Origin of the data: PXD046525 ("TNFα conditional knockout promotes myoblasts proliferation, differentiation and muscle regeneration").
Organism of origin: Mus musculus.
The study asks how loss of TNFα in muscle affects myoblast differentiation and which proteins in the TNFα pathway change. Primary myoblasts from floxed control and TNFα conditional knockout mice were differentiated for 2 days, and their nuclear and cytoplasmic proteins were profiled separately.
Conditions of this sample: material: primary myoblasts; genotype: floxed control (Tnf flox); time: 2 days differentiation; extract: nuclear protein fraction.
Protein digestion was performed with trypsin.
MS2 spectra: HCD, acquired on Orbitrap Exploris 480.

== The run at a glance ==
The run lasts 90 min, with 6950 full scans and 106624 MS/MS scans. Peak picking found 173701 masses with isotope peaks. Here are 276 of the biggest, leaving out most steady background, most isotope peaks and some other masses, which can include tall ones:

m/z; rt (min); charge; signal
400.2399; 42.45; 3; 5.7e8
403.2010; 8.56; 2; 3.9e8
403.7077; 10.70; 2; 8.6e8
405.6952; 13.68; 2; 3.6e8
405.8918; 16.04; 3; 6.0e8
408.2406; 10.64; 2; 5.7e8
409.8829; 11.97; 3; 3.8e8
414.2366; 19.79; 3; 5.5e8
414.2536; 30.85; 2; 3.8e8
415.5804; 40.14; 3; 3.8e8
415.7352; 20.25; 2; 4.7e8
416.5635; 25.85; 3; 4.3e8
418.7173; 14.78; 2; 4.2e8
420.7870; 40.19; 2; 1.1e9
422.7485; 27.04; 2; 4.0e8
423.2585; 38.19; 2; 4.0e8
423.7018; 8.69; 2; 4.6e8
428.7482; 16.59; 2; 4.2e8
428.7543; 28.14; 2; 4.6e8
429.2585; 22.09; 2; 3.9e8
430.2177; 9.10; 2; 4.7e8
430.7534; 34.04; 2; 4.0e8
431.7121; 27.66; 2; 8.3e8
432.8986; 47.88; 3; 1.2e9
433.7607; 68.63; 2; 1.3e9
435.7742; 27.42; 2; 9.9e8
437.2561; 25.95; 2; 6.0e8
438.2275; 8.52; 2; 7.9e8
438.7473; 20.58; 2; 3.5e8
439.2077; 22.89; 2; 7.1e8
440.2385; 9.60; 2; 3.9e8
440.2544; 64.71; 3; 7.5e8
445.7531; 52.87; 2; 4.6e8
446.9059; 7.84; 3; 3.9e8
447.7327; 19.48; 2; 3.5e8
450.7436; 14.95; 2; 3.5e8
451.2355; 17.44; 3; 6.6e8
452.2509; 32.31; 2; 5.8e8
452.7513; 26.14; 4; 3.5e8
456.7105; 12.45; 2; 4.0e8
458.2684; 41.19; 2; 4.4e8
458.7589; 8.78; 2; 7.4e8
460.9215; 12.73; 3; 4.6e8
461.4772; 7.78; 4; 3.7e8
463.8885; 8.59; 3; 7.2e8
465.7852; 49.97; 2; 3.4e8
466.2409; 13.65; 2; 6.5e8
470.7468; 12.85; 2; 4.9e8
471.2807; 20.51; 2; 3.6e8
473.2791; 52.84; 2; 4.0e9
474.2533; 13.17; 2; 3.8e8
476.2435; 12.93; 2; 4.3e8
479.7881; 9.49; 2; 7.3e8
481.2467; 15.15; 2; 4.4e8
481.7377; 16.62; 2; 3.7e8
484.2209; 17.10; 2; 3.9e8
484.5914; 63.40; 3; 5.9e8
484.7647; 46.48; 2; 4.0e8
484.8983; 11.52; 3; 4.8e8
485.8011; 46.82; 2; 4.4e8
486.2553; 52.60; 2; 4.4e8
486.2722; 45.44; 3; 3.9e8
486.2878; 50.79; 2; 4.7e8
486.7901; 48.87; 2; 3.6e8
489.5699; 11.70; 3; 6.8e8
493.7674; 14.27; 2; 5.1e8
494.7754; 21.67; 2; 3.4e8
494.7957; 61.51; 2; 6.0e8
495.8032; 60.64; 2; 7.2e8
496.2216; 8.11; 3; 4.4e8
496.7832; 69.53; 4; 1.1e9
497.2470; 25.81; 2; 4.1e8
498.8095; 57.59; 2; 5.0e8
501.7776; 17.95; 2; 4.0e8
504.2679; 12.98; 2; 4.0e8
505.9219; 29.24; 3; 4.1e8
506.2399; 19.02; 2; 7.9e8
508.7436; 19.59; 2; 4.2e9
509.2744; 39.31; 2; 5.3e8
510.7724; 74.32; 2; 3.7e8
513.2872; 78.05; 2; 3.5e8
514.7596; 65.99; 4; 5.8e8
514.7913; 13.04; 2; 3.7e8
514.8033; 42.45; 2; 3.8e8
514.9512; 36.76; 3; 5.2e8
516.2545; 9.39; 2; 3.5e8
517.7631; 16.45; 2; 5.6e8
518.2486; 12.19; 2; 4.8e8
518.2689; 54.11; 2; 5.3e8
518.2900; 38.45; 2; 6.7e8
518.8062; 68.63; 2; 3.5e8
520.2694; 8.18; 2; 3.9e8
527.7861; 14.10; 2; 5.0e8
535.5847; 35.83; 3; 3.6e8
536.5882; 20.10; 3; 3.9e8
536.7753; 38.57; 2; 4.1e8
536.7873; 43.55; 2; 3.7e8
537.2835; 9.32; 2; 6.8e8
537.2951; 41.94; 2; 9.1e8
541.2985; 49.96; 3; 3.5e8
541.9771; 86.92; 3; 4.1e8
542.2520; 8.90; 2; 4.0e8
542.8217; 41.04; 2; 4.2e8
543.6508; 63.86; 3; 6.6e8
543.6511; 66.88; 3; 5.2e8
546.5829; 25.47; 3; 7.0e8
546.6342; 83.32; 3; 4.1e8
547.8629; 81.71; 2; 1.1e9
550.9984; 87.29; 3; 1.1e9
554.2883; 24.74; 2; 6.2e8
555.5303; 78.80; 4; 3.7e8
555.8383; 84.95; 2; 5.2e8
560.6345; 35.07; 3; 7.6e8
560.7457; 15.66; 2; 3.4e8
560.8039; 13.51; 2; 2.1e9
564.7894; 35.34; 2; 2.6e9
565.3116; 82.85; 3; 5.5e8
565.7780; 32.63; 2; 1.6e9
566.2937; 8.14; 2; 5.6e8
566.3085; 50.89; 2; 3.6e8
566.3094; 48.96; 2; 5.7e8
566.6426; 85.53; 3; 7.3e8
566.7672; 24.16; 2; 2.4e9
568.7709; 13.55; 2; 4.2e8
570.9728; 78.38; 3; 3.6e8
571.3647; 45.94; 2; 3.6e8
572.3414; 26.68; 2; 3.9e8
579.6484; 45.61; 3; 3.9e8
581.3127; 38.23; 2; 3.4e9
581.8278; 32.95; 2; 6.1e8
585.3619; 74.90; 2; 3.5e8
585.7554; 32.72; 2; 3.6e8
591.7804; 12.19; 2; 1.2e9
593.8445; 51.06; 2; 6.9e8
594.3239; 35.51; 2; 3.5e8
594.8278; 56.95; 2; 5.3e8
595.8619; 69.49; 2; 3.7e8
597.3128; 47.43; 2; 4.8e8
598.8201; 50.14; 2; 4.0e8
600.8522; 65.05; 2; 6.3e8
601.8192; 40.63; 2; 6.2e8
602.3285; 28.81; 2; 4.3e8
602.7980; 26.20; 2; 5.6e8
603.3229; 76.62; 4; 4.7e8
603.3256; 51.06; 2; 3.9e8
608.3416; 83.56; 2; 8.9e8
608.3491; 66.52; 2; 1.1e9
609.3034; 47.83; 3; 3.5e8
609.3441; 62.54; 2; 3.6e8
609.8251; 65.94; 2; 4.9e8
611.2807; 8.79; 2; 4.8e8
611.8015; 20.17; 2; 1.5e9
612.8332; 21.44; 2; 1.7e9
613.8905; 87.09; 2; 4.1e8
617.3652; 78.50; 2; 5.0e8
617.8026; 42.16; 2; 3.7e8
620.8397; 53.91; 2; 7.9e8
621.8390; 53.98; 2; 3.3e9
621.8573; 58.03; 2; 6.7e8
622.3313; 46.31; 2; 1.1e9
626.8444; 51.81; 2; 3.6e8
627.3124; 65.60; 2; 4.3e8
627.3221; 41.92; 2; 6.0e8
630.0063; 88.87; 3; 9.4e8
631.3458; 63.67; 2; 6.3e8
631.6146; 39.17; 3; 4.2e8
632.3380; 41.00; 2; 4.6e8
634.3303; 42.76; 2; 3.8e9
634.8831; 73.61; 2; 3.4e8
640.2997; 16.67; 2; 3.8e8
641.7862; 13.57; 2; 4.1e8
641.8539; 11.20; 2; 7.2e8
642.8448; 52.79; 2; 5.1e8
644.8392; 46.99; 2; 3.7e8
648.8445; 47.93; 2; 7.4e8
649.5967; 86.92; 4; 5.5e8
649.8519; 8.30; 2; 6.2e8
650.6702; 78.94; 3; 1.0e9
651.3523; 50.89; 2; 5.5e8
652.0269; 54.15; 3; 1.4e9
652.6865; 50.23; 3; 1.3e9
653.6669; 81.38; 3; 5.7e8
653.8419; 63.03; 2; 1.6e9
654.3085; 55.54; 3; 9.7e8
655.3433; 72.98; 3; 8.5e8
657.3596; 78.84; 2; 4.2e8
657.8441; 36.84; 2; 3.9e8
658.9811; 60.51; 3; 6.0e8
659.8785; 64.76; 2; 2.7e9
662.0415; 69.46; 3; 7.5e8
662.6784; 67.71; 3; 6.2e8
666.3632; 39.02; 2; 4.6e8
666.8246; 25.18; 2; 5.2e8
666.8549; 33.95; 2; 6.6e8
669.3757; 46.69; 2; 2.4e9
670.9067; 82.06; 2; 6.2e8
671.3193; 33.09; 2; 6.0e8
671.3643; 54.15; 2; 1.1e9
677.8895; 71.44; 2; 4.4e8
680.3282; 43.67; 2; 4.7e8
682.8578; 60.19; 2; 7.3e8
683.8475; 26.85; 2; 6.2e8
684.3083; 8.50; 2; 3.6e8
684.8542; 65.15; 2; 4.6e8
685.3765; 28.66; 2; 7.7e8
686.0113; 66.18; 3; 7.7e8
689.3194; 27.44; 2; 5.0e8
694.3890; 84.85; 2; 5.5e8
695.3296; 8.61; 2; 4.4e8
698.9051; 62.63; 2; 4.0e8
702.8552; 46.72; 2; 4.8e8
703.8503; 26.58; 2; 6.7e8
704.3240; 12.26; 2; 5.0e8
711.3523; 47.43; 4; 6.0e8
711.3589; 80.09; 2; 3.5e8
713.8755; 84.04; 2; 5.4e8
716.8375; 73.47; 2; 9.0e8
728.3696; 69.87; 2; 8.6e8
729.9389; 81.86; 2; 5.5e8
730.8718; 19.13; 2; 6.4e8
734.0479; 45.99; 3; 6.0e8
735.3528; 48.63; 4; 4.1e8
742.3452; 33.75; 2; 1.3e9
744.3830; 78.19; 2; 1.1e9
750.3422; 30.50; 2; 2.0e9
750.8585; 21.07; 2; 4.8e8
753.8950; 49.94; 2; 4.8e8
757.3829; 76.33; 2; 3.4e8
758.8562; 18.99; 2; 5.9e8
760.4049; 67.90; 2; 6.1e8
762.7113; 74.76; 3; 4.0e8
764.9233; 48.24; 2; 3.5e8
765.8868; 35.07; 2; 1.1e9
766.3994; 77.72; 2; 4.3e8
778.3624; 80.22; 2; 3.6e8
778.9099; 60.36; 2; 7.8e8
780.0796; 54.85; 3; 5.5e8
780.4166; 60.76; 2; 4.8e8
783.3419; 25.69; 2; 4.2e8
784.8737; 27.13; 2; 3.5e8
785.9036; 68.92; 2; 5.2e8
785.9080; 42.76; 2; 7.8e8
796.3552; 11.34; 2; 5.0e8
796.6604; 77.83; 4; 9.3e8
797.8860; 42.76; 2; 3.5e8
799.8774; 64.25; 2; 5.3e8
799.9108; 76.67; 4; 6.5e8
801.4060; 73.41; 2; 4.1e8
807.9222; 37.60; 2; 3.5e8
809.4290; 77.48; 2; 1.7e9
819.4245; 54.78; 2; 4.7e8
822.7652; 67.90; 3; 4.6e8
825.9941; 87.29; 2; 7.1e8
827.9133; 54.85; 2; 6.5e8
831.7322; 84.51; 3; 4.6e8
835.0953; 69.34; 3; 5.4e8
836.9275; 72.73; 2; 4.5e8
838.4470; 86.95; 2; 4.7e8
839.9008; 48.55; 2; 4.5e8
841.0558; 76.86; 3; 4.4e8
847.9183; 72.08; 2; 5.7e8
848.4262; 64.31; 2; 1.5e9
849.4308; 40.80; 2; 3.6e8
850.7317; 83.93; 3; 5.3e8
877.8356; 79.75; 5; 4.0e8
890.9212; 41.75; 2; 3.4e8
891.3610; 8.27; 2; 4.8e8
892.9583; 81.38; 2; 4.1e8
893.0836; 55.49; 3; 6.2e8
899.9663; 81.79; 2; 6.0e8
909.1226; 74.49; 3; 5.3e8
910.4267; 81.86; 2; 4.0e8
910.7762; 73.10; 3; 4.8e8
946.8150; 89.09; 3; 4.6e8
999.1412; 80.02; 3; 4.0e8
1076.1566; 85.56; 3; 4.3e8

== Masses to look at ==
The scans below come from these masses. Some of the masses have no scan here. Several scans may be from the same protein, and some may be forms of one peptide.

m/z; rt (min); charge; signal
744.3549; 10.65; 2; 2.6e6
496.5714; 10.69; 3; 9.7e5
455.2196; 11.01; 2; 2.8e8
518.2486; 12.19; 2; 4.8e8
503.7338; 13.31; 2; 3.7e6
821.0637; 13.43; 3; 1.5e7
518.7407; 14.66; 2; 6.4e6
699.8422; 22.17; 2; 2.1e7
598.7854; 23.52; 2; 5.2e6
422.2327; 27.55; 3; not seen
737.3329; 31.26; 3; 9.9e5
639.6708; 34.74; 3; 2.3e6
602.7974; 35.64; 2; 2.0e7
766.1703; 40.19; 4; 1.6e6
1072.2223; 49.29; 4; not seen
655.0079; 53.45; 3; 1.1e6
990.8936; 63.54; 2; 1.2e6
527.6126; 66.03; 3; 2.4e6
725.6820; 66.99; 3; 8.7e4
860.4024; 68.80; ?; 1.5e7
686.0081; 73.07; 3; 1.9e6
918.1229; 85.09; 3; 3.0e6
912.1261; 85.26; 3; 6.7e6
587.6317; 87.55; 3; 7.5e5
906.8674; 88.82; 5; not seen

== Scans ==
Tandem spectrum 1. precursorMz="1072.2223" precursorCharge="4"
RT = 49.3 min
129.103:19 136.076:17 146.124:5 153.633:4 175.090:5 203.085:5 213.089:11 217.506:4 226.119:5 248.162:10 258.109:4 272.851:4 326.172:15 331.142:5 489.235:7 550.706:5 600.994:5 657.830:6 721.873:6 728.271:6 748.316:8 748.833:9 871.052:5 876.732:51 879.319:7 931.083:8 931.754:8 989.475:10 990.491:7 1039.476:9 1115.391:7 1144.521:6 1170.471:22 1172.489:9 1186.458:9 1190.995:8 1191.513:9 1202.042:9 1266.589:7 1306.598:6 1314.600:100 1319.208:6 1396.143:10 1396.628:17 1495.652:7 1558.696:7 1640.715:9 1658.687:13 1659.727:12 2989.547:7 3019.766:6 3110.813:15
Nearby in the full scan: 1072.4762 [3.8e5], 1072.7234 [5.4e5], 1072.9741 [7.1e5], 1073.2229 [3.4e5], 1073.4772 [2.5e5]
Interpreted peaks: {"y2 +TK": 248.162, "y9": 989.475, "y12^2+ +PVE": 657.830, "y13^2+ +K": 721.873, "y20^2+": 1144.521, "y21^2+ +D": 1202.042, "y23^2+ +PQ": 1314.600, "y23^3+": 876.732, "y24^2+ +Y": 1396.143, "y24^3+": 931.083, "y27^2+ +PDL": 1558.696, "y27^3+": 1039.476, "b2 +AM": 203.085, "b3 +Q": 331.142, "b7": 879.319, "b9 +KY": 1170.471, "b12 +PDL": 1495.652, "b12^2+": 748.316, "b13 +Y": 1658.687, "y1-18": 129.103, "b13-18": 1640.715, "a2": 175.090, "PD internal": 213.089, "PQ internal": 226.119, "QE internal": 258.109, "PDL internal": 326.172, "YPDL internal": 489.235, "PQDEEE internal": 728.271, "imm(Y)": 136.076}
Candidate: AMQEC[Carbamidomethyl]MQKYPDLYPQDEEEEEEAKPVEPVEETADTK
Est. probability: 90%

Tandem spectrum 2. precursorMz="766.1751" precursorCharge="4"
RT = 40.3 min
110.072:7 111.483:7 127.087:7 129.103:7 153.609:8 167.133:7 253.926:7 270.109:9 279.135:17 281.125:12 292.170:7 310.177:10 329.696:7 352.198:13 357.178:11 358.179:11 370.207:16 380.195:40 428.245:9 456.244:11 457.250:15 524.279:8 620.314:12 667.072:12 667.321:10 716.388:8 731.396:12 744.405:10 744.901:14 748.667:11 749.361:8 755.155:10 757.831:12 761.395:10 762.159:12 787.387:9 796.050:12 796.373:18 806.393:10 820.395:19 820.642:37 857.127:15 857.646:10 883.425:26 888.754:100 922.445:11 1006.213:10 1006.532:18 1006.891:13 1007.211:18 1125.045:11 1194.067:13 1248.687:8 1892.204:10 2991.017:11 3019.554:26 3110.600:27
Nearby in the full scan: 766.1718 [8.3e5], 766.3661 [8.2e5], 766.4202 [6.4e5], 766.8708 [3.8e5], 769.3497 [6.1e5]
Interpreted peaks: none made
Candidate: unassigned

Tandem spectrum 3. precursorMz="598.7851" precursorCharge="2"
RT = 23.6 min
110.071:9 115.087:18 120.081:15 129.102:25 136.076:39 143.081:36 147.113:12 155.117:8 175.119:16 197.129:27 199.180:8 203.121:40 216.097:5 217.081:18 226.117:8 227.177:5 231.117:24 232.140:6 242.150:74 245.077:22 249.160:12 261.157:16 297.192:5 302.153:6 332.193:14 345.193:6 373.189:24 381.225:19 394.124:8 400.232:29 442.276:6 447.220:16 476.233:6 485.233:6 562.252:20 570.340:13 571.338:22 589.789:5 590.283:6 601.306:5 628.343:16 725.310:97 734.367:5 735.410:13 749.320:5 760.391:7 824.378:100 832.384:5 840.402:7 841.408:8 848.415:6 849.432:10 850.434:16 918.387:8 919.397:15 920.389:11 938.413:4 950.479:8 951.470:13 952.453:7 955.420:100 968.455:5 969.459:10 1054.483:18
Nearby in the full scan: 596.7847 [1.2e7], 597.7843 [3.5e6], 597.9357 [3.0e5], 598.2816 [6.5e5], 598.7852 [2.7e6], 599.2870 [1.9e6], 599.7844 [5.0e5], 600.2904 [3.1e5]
Interpreted peaks: {"y1 +K": 147.113, "y2 +N": 261.157, "y3 +A": 332.193, "y4 +D": 447.220, "y5 +D": 562.252, "y6 +Y": 725.310, "y7 +V": 824.378, "y8 +M": 955.420, "y9 +V": 1054.483, "b2 +AA": 143.081, "b3 +V": 242.150, "b4 +M": 373.189, "y1-18": 129.102, "a2": 115.087, "a4": 345.193, "VM-28 internal": 203.121, "VM internal": 231.117, "AVM internal": 302.153, "YDD internal": 394.124, "imm(Y)": 136.076}
Candidate: AAVMVYDDANK
Est. probability: 99%

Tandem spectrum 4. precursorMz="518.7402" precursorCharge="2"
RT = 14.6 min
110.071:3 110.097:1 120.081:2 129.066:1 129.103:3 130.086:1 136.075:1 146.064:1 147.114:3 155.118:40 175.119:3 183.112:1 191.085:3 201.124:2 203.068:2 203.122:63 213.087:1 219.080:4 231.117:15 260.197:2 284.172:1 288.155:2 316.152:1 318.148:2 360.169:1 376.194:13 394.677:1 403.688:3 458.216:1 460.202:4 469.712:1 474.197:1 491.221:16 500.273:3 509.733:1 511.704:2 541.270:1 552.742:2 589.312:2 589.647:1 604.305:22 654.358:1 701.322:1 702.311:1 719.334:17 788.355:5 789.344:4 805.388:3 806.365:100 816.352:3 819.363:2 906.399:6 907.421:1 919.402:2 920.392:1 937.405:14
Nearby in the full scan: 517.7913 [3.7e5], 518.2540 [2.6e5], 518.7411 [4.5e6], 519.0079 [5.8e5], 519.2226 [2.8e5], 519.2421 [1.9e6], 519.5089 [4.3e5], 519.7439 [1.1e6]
Interpreted peaks: {"y1 +R": 175.119, "y3 +SN": 376.194, "y4 +D": 491.221, "y5 +L": 604.305, "y6 +N[Deamidated]": 719.334, "y6^2+": 360.169, "y7 +S": 806.365, "y7^2+": 403.688, "y8 +M": 937.405, "b2 +VM": 231.117, "b3 +S": 318.148, "y4-17": 474.197, "y6-18": 701.322, "y6-17": 702.311, "y7-18": 788.355, "y7-17": 789.344, "y7-18^2+": 394.677, "y8-18": 919.402, "y8-18^2+": 460.202, "a2": 203.122, "prec-18^2+": 509.733, "MS-28 internal": 191.085, "SN[Deamidated] internal": 203.068, "MS internal": 219.080, "SN[Deamidated]L internal": 316.152}
Candidate: VMSN[Deamidated]LDSNR
Est. probability: 99%

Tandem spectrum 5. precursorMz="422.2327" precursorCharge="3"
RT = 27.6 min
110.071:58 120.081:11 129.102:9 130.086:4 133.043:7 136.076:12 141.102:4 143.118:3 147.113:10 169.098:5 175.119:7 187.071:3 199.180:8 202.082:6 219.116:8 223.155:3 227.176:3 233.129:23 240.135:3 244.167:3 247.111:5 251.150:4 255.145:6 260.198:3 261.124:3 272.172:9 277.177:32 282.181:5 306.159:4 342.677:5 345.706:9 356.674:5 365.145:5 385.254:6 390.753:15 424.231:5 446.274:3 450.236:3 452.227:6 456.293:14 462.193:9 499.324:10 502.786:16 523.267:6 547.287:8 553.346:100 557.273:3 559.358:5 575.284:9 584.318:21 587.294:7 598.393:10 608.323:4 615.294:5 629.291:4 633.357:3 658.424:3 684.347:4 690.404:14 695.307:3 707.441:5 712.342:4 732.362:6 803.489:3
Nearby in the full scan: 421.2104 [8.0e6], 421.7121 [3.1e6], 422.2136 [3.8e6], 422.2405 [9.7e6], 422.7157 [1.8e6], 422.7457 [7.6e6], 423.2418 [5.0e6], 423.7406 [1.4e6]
Interpreted peaks: {"y1 +R": 175.119, "y2 +P": 272.172, "y3 +I": 385.254, "y4 +A": 456.293, "y5 +P": 553.346, "y5^2+": 277.177, "y6 +H": 690.404, "y6^2+": 345.706, "y7 +L": 803.489, "y9^2+ +SN": 502.786, "y10^2+ +Y": 584.318, "b2 +PY": 261.124, "b5 +SNL": 575.284, "b6 +H": 712.342, "b6^2+": 356.674, "y2-17": 255.145, "b5-18": 557.273, "a2": 233.129, "a5": 547.287, "a6": 684.347, "PA-28 internal": 141.102, "PA internal": 169.098, "SN internal": 202.082, "LH-28 internal": 223.155, "LH internal": 251.150, "PAI internal": 282.181, "YSN internal": 365.145, "SNLH internal": 452.227, "imm(H)": 110.071, "imm(Y)": 136.076}
Candidate: PYSNLHPAIPR
Est. probability: 90%

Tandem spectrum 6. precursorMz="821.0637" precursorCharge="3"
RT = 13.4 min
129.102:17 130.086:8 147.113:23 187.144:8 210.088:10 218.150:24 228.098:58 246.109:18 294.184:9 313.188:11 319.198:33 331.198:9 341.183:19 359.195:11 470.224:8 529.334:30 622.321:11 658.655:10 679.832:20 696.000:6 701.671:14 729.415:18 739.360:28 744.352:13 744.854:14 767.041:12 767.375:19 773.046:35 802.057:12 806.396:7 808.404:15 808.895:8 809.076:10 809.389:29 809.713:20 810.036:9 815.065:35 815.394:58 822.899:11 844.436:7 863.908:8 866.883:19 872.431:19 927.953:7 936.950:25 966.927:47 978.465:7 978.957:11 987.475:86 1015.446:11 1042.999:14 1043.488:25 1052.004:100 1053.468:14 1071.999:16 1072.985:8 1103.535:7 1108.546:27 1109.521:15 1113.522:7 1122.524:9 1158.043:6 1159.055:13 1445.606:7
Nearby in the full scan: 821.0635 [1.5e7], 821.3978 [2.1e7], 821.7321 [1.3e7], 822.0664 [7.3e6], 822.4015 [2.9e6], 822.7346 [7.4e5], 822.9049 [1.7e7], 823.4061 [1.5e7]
Interpreted peaks: {"y1 +K": 147.113, "y2 +A": 218.150, "y3 +T": 319.198, "y5 +PI": 529.334, "y7 +AE": 729.415, "y8 +D": 844.436, "y11^2+ +RNE": 622.321, "y12^2+ +D": 679.832, "y13^2+ +E": 744.352, "y14^2+ +K": 808.404, "y15^2+ +Q": 872.431, "y16^2+ +E": 936.950, "y17^2+ +T": 987.475, "y18^2+ +E": 1052.004, "y19^2+ +I": 1108.546, "y19^3+": 739.360, "y20^2+ +T": 1159.055, "y20^3+": 773.046, "y21^3+ +S": 802.057, "b3 +GST": 246.109, "b4 +I": 359.195, "b10": 1103.535, "b13^2+ +DRN": 744.854, "b15^2+ +ED": 866.883, "b17^2+ +AE": 966.927, "b18^2+ +P": 1015.446, "b19^2+ +I": 1071.999, "b20^2+ +T": 1122.524, "b21^2+ +A": 1158.043, "y1-18": 129.102, "y1-17": 130.086, "y15-17^2+": 863.908, "y16-18^2+": 927.953, "y17-18^2+": 978.465, "y17-17^2+": 978.957, "y18-18^2+": 1042.999, "y18-17^2+": 1043.488, "b3-18": 228.098, "b4-18": 341.183, "b5-18": 470.224, "b20-18^2+": 1113.522, "a4": 331.198, "prec-18^3+": 815.065, "prec-17^3+": 815.394}
Candidate: GSTIETEQKEDRNEDAEPITAK
Est. probability: 99%

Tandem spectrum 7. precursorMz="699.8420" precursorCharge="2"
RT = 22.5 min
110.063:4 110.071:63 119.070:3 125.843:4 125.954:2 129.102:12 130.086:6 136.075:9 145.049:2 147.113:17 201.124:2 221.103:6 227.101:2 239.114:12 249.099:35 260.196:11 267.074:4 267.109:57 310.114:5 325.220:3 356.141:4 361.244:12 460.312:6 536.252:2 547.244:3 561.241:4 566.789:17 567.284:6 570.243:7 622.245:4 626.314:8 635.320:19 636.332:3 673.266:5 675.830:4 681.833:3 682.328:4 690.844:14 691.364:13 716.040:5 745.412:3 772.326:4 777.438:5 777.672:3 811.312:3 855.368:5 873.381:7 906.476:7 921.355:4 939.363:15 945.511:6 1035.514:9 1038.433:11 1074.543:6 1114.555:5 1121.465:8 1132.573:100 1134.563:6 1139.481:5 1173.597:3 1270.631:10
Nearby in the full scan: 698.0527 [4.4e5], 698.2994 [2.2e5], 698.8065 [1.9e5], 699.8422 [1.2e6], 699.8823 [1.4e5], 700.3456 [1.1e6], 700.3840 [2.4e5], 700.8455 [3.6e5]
Interpreted peaks: none made
Candidate: not identified

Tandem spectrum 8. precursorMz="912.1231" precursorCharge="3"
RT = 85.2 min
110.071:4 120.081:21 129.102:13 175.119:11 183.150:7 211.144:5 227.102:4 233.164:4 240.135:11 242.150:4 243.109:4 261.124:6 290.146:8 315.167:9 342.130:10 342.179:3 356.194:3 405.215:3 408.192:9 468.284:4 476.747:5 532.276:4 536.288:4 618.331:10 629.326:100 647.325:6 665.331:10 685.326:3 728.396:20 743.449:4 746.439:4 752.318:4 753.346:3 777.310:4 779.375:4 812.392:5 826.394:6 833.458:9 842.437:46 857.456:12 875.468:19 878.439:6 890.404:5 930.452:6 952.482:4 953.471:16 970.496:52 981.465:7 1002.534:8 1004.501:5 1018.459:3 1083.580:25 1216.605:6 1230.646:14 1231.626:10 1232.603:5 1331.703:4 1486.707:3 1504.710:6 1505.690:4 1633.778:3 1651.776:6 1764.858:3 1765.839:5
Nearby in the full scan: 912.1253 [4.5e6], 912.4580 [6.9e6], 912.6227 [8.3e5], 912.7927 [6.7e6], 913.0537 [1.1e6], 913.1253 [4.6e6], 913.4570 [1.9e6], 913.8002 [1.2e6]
Interpreted peaks: {"y1 +R": 175.119, "y2 +D": 290.146, "y4 +LE": 532.276, "y5 +P": 629.326, "y5^2+": 315.167, "y6 +V": 728.396, "y7 +N": 842.437, "y8 +Q": 970.496, "y9 +I": 1083.580, "y10 +F": 1230.646, "y15^2+": 930.452, "b5": 665.331, "b7 +PI": 875.468, "b12": 1504.710, "b13 +F": 1651.776, "b13^2+": 826.394, "b14 +I": 1764.858, "y8-18": 952.482, "y8-17": 953.471, "y8-18^2+": 476.747, "b2-18": 240.135, "b5-18": 647.325, "b7-18": 857.456, "b12-18": 1486.707, "PI-28 internal": 183.150, "PI internal": 211.144, "PE internal": 227.102, "IQ internal": 242.150, "QN internal": 243.109, "PY internal": 261.124, "PED internal": 342.130, "QNV internal": 342.179, "IQN internal": 356.194, "PYF internal": 408.192, "KPYF internal": 536.288, "PYFPI internal": 618.331, "imm(F)": 120.081}
Candidate: EKPYFPIPEDC[Carbamidomethyl]KFIQNVPLEDR
Est. probability: 75%

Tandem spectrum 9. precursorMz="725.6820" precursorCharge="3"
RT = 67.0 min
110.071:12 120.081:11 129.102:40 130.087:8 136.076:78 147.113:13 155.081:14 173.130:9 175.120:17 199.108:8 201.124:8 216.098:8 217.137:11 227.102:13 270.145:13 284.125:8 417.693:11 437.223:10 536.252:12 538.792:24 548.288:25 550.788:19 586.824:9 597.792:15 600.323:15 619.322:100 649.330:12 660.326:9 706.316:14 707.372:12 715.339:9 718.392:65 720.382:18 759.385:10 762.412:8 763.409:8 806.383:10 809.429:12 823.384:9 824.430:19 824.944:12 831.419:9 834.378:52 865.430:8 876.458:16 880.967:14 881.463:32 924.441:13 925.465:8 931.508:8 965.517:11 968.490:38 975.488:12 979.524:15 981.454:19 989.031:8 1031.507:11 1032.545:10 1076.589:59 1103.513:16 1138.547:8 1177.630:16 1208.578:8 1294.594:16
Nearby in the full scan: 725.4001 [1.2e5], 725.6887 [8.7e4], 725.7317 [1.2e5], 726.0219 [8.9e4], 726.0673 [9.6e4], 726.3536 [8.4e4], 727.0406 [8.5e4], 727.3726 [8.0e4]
Interpreted peaks: {"y1 +R": 175.120, "y4 +EMI": 548.288, "y5 +A": 619.322, "y6 +V": 718.392, "y7 +Y": 881.463, "y8 +S": 968.490, "y10^2+ +PE": 597.792, "b6": 660.326, "b7 +Y": 823.384, "b8 +T": 924.441, "b9 +G": 981.454, "b12 +PES": 1294.594, "GPE internal": 284.125, "imm(Y)": 136.076}
Candidate: VKDSTEYTGPESYVAEMIR
Est. probability: 99%

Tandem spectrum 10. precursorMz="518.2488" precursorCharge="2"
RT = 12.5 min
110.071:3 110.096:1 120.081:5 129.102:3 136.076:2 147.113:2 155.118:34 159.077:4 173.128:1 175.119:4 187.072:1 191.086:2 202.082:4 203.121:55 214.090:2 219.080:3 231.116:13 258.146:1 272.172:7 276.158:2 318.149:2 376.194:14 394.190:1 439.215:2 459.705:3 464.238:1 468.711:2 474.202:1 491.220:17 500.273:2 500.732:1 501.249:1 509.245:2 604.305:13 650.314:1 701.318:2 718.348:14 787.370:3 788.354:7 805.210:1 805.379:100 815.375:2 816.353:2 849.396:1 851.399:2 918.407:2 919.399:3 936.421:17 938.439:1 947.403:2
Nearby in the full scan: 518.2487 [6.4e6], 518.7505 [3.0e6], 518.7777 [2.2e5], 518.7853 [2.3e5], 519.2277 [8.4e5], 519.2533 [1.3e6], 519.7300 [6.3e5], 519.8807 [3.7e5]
Against scan 4, the neutral mass is about 0.98 Da lighter. Shared peaks include that scan's b2, b3, y1, y3, y4 and y5. Moved by the same mass: scan 4's y6 to 718.348, y7 to 805.379, y8 to 936.421.
Interpreted peaks: {"y1 +R": 175.119, "y3 +SN": 376.194, "y4 +D": 491.220, "y5 +L": 604.305, "y6 +N": 718.348, "y7 +S": 805.379, "y8 +M": 936.421, "y8^2+": 468.711, "b2 +VM": 231.116, "b3 +S": 318.149, "y6-17": 701.318, "y7-18": 787.370, "y7-17": 788.354, "y7-18^2+": 394.190, "y8-18": 918.407, "y8-17": 919.399, "y8-18^2+": 459.705, "a2": 203.121, "prec-18^2+": 509.245, "MS-28 internal": 191.086, "SN internal": 202.082, "MS internal": 219.080}
Candidate: VMSNLDSNR
Est. probability: 99%

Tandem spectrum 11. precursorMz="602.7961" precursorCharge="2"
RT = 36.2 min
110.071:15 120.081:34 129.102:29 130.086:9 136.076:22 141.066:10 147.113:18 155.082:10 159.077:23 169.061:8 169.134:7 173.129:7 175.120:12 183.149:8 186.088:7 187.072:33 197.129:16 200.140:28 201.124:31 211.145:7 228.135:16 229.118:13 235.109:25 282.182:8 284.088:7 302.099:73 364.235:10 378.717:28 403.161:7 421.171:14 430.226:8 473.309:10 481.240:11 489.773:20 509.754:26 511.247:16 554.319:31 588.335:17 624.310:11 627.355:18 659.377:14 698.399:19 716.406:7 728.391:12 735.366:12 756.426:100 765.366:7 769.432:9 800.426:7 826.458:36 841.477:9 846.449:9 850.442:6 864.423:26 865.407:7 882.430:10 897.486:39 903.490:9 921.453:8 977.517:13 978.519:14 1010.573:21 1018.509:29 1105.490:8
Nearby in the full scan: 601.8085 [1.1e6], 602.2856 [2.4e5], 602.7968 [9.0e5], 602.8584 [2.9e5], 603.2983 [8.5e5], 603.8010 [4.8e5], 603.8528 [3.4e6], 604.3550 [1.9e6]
Interpreted peaks: none made
Candidate: unidentified

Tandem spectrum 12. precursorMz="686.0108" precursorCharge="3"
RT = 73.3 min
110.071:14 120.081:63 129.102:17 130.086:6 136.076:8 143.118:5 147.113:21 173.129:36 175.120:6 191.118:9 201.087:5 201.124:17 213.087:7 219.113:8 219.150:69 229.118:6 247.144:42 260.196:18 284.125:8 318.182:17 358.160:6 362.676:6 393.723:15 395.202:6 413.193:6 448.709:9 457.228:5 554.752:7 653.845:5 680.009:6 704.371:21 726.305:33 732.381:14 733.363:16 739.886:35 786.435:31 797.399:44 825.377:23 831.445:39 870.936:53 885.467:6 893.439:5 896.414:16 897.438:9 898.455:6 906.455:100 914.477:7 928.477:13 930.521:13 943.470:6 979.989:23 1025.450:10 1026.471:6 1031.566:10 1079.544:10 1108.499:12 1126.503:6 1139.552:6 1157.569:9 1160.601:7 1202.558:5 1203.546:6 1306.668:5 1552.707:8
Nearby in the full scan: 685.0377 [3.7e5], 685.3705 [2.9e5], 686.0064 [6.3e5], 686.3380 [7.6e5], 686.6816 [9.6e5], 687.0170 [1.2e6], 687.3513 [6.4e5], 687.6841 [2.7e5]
Interpreted peaks: {"y1 +K": 147.113, "y6": 732.381, "y7 +V": 831.445, "y8 +V": 930.521, "y9 +T": 1031.566, "y10 +E": 1160.601, "b4": 395.202, "b7 +SED": 726.305, "b8 +V": 825.377, "b8^2+": 413.193, "b9 +A": 896.414, "b9^2+": 448.709, "b10 +E": 1025.450, "b11 +T": 1126.503, "y1-18": 129.102, "y1-17": 130.086, "b11-18": 1108.499, "b11-18^2+": 554.752, "prec-18^3+": 680.009, "VEE internal": 358.160, "VVEE internal": 457.228, "imm(H)": 110.071}
Candidate: HSAVSEDVAETVVEEVVEK
Est. probability: 99%

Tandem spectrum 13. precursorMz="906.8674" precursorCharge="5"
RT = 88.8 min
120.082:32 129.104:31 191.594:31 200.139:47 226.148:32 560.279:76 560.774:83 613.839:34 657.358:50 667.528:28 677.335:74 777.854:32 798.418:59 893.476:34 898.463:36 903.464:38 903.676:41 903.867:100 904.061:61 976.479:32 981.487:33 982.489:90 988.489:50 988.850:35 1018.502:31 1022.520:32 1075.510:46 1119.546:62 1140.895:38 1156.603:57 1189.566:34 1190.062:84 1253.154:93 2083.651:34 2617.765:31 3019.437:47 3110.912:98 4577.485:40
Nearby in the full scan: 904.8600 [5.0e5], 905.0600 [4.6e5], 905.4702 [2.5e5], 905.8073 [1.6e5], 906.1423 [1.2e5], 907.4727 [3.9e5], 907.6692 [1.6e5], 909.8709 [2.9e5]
Interpreted peaks: none made
Candidate: unassigned

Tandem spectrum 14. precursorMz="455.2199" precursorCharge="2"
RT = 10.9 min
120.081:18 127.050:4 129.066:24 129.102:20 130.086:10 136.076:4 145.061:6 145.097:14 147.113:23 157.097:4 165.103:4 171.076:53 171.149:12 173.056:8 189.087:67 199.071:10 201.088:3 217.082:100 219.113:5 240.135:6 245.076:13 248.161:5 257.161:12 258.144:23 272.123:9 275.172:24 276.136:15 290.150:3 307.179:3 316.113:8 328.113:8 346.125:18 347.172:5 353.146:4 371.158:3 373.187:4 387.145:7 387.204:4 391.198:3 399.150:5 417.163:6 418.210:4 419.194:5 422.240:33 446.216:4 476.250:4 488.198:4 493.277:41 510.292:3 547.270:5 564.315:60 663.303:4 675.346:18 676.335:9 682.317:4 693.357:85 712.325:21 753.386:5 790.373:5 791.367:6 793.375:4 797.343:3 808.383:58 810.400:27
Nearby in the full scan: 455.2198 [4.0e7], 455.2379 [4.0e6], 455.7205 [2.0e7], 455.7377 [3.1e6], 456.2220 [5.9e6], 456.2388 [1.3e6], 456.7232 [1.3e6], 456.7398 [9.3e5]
Interpreted peaks: {"y1 +K": 147.113, "y2 +Q": 275.172, "y3 +F": 422.240, "y4 +A": 493.277, "y5 +A": 564.315, "y6 +E": 693.357, "y7 +D": 808.383, "b2 +TD": 217.082, "b3 +E": 346.125, "b4 +A": 417.163, "b5 +A": 488.198, "y1-18": 129.102, "y1-17": 130.086, "y2-18": 257.161, "y2-17": 258.144, "y4-17": 476.250, "y6-18": 675.346, "y6-17": 676.335, "y7-18": 790.373, "b2-18": 199.071, "b3-18": 328.113, "b4-18": 399.150, "a2": 189.087, "prec-18^2+": 446.216, "EA internal": 201.088, "AF internal": 219.113, "DE internal": 245.076, "EAA internal": 272.123, "FQ internal": 276.136, "AAF internal": 290.150, "DEA internal": 316.113, "AFQ internal": 347.172, "AAFQ internal": 418.210, "EAAF internal": 419.194, "imm(F)": 120.081}
Candidate: TDEAAFQK
Est. probability: 99%

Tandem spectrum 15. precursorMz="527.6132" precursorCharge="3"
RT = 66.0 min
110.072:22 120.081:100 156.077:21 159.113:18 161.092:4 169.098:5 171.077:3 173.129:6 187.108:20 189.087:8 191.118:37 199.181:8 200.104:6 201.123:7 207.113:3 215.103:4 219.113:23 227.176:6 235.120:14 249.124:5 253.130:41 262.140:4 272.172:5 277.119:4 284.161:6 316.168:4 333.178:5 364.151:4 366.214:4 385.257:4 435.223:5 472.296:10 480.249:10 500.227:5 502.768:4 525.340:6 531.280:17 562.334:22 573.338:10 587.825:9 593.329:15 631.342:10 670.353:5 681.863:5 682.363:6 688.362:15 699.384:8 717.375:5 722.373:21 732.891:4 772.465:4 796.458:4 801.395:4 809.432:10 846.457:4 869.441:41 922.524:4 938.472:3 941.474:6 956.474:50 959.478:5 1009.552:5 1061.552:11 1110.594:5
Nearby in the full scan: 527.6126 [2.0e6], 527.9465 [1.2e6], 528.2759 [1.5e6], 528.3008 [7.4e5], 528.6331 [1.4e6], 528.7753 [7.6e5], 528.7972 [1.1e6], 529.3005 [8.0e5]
Interpreted peaks: {"y1 +H": 156.077, "y2 +P": 253.130, "y3 +L": 366.214, "y5 +PV": 562.334, "y7 +FH": 846.457, "y9^2+ +SA": 502.768, "y10 +G": 1061.552, "y10^2+": 531.280, "y11^2+ +L": 587.825, "y12^2+ +S": 631.342, "y13^2+ +T": 681.863, "y14^2+ +A": 717.375, "b2 +FA": 219.113, "y2-18": 235.120, "a2": 191.118, "TS-28 internal": 161.092, "TS-18 internal": 171.077, "SL-28 internal": 173.129, "TS internal": 189.087, "SL internal": 201.123, "imm(H)": 110.072, "imm(F)": 120.081, "y13^2+ M+1": 682.363}
Candidate: FATSLGSAFHPVLPH
Est. probability: 99%

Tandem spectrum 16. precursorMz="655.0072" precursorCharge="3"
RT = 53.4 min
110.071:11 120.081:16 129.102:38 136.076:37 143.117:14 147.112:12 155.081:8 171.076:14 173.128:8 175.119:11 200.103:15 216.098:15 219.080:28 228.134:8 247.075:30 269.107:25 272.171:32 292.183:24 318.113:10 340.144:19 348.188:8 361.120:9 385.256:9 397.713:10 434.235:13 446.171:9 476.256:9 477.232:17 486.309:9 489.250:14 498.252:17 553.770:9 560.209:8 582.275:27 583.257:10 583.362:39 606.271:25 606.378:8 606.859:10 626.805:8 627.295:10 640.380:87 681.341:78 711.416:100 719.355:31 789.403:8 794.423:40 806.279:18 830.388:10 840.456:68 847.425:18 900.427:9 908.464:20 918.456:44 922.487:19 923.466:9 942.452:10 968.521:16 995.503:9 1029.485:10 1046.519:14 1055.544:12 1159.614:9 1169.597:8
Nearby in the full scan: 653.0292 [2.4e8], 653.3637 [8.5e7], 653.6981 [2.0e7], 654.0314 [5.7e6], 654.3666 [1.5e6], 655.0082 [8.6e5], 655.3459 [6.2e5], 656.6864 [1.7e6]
Interpreted peaks: {"y1 +R": 175.119, "y2 +P": 272.171, "y3 +L": 385.256, "y4 +T": 486.309, "y5 +P": 583.362, "y5^2+": 292.183, "y6 +G": 640.380, "y7 +A": 711.416, "y8 +E": 840.456, "y9 +Q": 968.521, "y10 +S": 1055.544, "y11 +N": 1169.597, "b2 +MH": 269.107, "b3 +A": 340.144, "b5 +LE": 582.275, "b6 +V": 681.341, "b7 +L": 794.423, "b7^2+": 397.713, "b8 +N": 908.464, "b9 +S": 995.503, "b9^2+": 498.252, "b11^2+ +QE": 626.805, "y9-17^2+": 476.256, "b9-18^2+": 489.250, "b10-17^2+": 553.770, "GP internal": 155.081, "SQ internal": 216.098, "LN internal": 228.134, "imm(H)": 110.071}
Candidate: MHALEVLNSQEAGPTLPR
Est. probability: 99%

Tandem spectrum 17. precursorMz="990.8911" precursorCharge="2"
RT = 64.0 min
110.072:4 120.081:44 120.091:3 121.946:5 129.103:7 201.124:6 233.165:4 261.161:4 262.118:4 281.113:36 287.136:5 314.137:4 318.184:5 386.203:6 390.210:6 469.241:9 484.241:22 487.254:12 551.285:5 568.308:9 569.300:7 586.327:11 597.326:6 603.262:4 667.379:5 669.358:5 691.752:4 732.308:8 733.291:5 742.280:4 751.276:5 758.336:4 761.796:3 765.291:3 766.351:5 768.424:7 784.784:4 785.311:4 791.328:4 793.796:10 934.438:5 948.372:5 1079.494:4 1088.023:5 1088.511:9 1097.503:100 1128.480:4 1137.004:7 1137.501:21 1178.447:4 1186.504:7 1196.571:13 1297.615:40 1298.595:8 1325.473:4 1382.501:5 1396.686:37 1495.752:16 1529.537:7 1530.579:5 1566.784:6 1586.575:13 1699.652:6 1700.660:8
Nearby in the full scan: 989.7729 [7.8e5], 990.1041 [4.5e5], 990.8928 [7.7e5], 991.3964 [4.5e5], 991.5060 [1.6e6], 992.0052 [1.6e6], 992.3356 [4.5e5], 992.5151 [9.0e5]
Interpreted peaks: none made
Candidate: unidentified
Several fragments fit a peptide of similar m/z: TVTNAVVTVPAYFNDSQR (2+, m/z 991.50): b2 201.124, y3 390.210, b5 487.254, y6 766.351, y9 1097.503, y10 1196.571, y11 1297.615, y12 1396.686, y13 1495.752, y14 1566.784

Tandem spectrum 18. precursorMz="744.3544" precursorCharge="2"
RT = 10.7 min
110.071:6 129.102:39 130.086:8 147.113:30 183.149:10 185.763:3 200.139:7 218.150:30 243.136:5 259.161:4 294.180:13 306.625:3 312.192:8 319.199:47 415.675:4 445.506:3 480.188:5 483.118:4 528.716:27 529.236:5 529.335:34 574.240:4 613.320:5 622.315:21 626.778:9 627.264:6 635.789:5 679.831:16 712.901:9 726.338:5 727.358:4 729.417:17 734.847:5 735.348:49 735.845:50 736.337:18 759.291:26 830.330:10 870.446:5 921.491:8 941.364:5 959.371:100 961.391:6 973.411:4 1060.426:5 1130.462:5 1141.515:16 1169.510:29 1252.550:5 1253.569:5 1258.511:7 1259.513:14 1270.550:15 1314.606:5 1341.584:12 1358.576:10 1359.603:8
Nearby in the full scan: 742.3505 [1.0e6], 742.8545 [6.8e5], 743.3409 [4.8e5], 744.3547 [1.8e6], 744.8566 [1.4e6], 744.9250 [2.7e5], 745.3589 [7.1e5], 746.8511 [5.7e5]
Compared with scan 6, the neutral mass is about 973.48 Da lighter. Recurring here: scan 6's y1, y2, y3, y5, y7, y11^2+ and y12^2+. Shifted by that mass, divided by the ion's charge: scan 6's b17^2+ to 480.188 (b8^2+ here), b18^2+ to 528.716 (b9^2+ here), b20^2+ to 635.789 (b11^2+ here).
Interpreted peaks: {"y1 +K": 147.113, "y2 +A": 218.150, "y3 +T": 319.199, "y5 +PI": 529.335, "y7 +AE": 729.417, "y11^2+": 622.315, "y12^2+ +D": 679.831, "b6": 759.291, "b7 +A": 830.330, "b7^2+": 415.675, "b8 +E": 959.371, "b8^2+": 480.188, "b9^2+ +P": 528.716, "b10 +I": 1169.510, "b11 +T": 1270.550, "b11^2+": 635.789, "b12 +A": 1341.584, "y1-18": 129.102, "y1-17": 130.086, "y2-18": 200.139, "y11-18^2+": 613.320, "b8-18": 941.364, "b11-18": 1252.550, "b11-18^2+": 626.778, "b11-17^2+": 627.264, "a10": 1141.515, "prec-18^2+": 735.348, "prec-17^2+": 735.845, "PIT-18 internal": 294.180, "PIT internal": 312.192}
Candidate: EDRNEDAEPITAK
Est. probability: 99%

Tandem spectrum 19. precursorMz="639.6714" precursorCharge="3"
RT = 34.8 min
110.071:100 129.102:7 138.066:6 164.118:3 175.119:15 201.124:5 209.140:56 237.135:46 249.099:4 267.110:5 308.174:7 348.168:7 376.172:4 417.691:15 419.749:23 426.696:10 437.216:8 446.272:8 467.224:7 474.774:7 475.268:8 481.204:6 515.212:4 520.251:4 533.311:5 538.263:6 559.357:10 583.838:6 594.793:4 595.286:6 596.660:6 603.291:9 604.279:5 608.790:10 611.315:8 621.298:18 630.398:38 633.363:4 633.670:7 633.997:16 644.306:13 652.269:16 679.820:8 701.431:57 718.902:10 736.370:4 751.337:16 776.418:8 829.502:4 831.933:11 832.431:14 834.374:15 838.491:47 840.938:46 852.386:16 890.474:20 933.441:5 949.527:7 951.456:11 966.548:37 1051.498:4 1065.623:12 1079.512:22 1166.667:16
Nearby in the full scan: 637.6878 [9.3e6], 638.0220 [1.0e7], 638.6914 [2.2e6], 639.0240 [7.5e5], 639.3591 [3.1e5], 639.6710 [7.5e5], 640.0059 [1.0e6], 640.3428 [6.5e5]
Interpreted peaks: {"y1 +R": 175.119, "y4 +SAL": 446.272, "y5 +L": 559.357, "y6 +A": 630.398, "y7 +A": 701.431, "y8 +H": 838.491, "y8^2+": 419.749, "y9 +Q": 966.548, "y10 +V": 1065.623, "y10^2+": 533.311, "y11 +T": 1166.667, "y11^2+": 583.838, "y14^2+ +GNV": 718.902, "y15^2+ +D": 776.418, "y16^2+ +E": 840.938, "y17^2+ +V": 890.474, "b2 +HV": 237.135, "b4 +ED": 481.204, "b6 +GN": 652.269, "b7 +V": 751.337, "b7^2+": 376.172, "b8 +T": 852.386, "b8^2+": 426.696, "b9 +V": 951.456, "b10 +Q": 1079.512, "b11^2+ +H": 608.790, "b12^2+ +A": 644.306, "b14^2+ +AL": 736.370, "y9-17": 949.527, "y9-18^2+": 474.774, "y9-17^2+": 475.268, "y16-18^2+": 831.933, "y16-17^2+": 832.431, "b3-18": 348.168, "b8-18": 834.374, "b8-18^2+": 417.691, "b9-18": 933.441, "b9-18^2+": 467.224, "a2": 209.140, "prec-18^3+": 633.670, "prec-17^3+": 633.997, "VT internal": 201.124, "imm(H)": 110.071}
Candidate: HVEDGNVTVQHAALSALR
Est. probability: 99%

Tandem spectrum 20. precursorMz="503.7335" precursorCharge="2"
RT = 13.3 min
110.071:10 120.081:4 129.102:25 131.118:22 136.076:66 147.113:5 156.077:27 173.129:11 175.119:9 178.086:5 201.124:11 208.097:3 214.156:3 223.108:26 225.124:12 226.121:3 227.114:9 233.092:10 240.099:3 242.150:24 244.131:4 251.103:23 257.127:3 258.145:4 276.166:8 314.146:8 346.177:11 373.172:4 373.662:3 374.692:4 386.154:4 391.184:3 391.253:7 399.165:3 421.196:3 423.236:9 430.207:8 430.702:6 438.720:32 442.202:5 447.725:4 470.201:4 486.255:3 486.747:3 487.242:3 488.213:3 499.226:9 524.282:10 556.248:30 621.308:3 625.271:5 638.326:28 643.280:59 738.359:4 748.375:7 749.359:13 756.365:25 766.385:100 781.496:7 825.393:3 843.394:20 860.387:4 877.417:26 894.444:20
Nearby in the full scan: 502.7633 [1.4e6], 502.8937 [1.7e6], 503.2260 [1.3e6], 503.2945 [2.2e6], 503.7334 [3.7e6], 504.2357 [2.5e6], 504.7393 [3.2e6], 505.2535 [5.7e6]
Interpreted peaks: {"y1 +H": 156.077, "y2 +A": 227.114, "y3 +S": 314.146, "y5 +GA": 442.202, "y6 +G": 499.226, "y7 +G": 556.248, "y8 +S": 643.280, "y9 +L": 756.365, "y10 +S": 843.394, "b2 +YS": 251.103, "y8-18": 625.271, "y9-18": 738.359, "y10-18": 825.393, "b2-18": 233.092, "b3-18": 346.177, "a2": 223.108, "SL-28 internal": 173.129, "SL internal": 201.124, "LSG internal": 258.145, "imm(H)": 110.071, "imm(Y)": 136.076}
Candidate: YSLSGGGASAH
Est. probability: 99%
Likely co-fragmented peptide: IQQNTFTR (2+, m/z 504.27): y1 175.119, b2 242.150, y2 276.166, y3 423.236, y4 524.282, y5 638.326, y6 766.385, y7 894.444

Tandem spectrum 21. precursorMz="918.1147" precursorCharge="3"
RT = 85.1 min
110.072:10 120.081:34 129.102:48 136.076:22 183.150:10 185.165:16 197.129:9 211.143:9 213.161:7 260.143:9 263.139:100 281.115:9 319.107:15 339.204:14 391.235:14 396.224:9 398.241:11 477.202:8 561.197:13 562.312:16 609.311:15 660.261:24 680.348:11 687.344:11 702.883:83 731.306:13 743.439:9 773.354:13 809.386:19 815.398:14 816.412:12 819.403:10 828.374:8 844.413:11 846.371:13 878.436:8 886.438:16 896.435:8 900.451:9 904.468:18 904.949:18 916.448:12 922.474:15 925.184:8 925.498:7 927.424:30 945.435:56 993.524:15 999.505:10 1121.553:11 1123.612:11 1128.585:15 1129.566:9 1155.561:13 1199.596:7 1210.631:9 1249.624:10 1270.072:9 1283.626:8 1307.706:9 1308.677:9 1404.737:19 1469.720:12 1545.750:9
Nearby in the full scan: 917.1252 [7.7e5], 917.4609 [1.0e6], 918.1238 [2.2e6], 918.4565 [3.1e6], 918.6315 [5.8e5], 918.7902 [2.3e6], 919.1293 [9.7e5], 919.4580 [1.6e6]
Interpreted peaks: {"y4": 398.241, "y11": 1123.612, "y11^2+": 562.312, "y12 +S": 1210.631, "y13 +P": 1307.706, "y14 +P": 1404.737, "y14^2+": 702.883, "b3 +SC[Carbamidomethyl]A": 319.107, "y1-18": 129.102, "imm(F)": 120.081}
Candidate: SC[Carbamidomethyl]AWPTSNFSPLPPSPPIMISSPPGK
Est. probability: 60%

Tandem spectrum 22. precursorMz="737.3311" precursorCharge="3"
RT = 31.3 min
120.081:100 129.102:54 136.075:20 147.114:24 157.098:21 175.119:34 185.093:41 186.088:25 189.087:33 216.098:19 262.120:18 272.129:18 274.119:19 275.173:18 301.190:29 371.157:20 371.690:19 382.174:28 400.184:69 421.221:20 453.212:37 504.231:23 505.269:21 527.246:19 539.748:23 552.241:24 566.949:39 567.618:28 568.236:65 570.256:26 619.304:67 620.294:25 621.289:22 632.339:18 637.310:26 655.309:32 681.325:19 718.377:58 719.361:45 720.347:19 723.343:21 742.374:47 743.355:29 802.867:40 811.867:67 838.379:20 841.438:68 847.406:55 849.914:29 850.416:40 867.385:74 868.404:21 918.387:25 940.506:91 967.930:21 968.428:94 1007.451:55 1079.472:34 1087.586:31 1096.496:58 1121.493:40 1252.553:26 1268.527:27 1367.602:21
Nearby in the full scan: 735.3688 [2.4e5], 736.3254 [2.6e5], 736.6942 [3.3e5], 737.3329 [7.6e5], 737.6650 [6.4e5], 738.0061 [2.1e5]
Interpreted peaks: {"y1 +R": 175.119, "y3 +YD": 453.212, "y4 +D": 568.236, "y5 +L": 681.325, "y7 +EG": 867.385, "y8 +T": 968.428, "y9 +Q": 1096.496, "y12 +N[Deamidated]GV": 1367.602, "y15^2+ +PSA": 811.867, "b2 +ST": 189.087, "y9-17": 1079.472, "y9-18^2+": 539.748, "y15-18^2+": 802.867, "b6-18": 570.256, "PSAN[Deamidated] internal": 371.157, "PSSQ internal": 400.184, "PSAN[Deamidated]GV internal": 527.246, "imm(Y)": 136.075}
Candidate: STPSSQPSAN[Deamidated]GVQTEGLDYDR
Est. probability: 95%

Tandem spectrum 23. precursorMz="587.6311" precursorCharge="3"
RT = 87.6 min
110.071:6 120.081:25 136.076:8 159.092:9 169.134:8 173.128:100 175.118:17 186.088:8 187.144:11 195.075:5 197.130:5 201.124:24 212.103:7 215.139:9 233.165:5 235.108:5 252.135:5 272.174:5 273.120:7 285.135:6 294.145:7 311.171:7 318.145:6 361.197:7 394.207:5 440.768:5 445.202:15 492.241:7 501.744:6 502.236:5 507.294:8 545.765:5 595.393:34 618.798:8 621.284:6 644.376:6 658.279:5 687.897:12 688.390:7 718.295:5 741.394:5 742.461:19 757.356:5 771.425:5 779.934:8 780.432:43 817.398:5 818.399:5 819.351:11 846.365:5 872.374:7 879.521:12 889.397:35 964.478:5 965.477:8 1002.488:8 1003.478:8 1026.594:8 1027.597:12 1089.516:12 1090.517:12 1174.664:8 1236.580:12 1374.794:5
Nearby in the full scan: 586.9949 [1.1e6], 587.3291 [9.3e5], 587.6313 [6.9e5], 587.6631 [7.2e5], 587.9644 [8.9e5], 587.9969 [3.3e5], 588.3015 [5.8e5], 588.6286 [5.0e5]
Interpreted peaks: {"y1 +R": 175.118, "y2 +W": 361.197, "y3 +M": 492.241, "y4 +E": 621.284, "y7 +AT[Dehydrated]N": 889.397, "y7^2+": 445.202, "y8 +L": 1002.488, "y8^2+": 501.744, "y9 +S": 1089.516, "y10 +F": 1236.580, "y10^2+": 618.798, "b2 +NP": 212.103, "b3 +V": 311.171, "y5-17": 718.295, "y7-17": 872.374, "b2-17": 195.075, "b3-17": 294.145, "b4-18": 394.207, "b5-18": 507.294, "b7-18": 741.394, "imm(F)": 120.081, "imm(W)": 159.092, "y9 M+1": 1090.517}
Candidate: NPVTIFSLAT[Dehydrated]NEMWR
Est. probability: 80%

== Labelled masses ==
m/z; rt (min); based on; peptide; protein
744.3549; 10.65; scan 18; EDRNEDAEPITAK; Enah
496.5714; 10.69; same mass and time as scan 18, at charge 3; EDRNEDAEPITAK; Enah
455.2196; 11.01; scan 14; TDEAAFQK; S100a4
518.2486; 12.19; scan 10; VMSNLDSNR; S100a4
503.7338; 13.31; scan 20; YSLSGGGASAH; Stk24
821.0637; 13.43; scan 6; GSTIETEQKEDRNEDAEPITAK; Enah
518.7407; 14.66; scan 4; VMSN[Deamidated]LDSNR; S100a4
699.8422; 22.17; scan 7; unknown; -
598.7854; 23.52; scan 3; AAVMVYDDANK; Enah
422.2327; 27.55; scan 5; PYSNLHPAIPR; -
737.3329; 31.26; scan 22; STPSSQPSAN[Deamidated]GVQTEGLDYDR; Enah
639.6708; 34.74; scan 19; HVEDGNVTVQHAALSALR; Rap1gds1
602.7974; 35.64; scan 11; unknown; -
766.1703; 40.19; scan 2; unknown; -
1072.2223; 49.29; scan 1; AMQEC[Carbamidomethyl]MQKYPDLYPQDEEEEEEAKPVEPVEETADTK; Chchd4
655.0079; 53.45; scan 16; MHALEVLNSQEAGPTLPR; a variant or close relative of Enah
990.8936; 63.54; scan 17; unknown; -
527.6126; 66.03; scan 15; FATSLGSAFHPVLPH; Enah
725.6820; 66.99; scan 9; VKDSTEYTGPESYVAEMIR; Itpr1
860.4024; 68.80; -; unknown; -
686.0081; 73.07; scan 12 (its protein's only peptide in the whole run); HSAVSEDVAETVVEEVVEK; Polr1f (rests on one peptide)
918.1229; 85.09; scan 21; SC[Carbamidomethyl]AWPTSNFSPLPPSPPIMISSPPGK (uncertain); Enah, if the peptide is right
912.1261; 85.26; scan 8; EKPYFPIPEDC[Carbamidomethyl]KFIQNVPLEDR (uncertain); -
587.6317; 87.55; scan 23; NPVTIFSLAT[Dehydrated]NEMWR (uncertain); Ssbp1, if the peptide is right
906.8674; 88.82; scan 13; unknown; -

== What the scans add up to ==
- Scans 3, 6, 15, 16, 18 and 22: 6 peptides of Protein enabled homolog (Enah, Q03173) or of its close relatives. Scan 21 may belong here too.
- Scans 4, 10 and 14: 2 peptides of Protein S100-A4 (S100a4, P07091). These scans cover residues 50-66 of its 101 residues.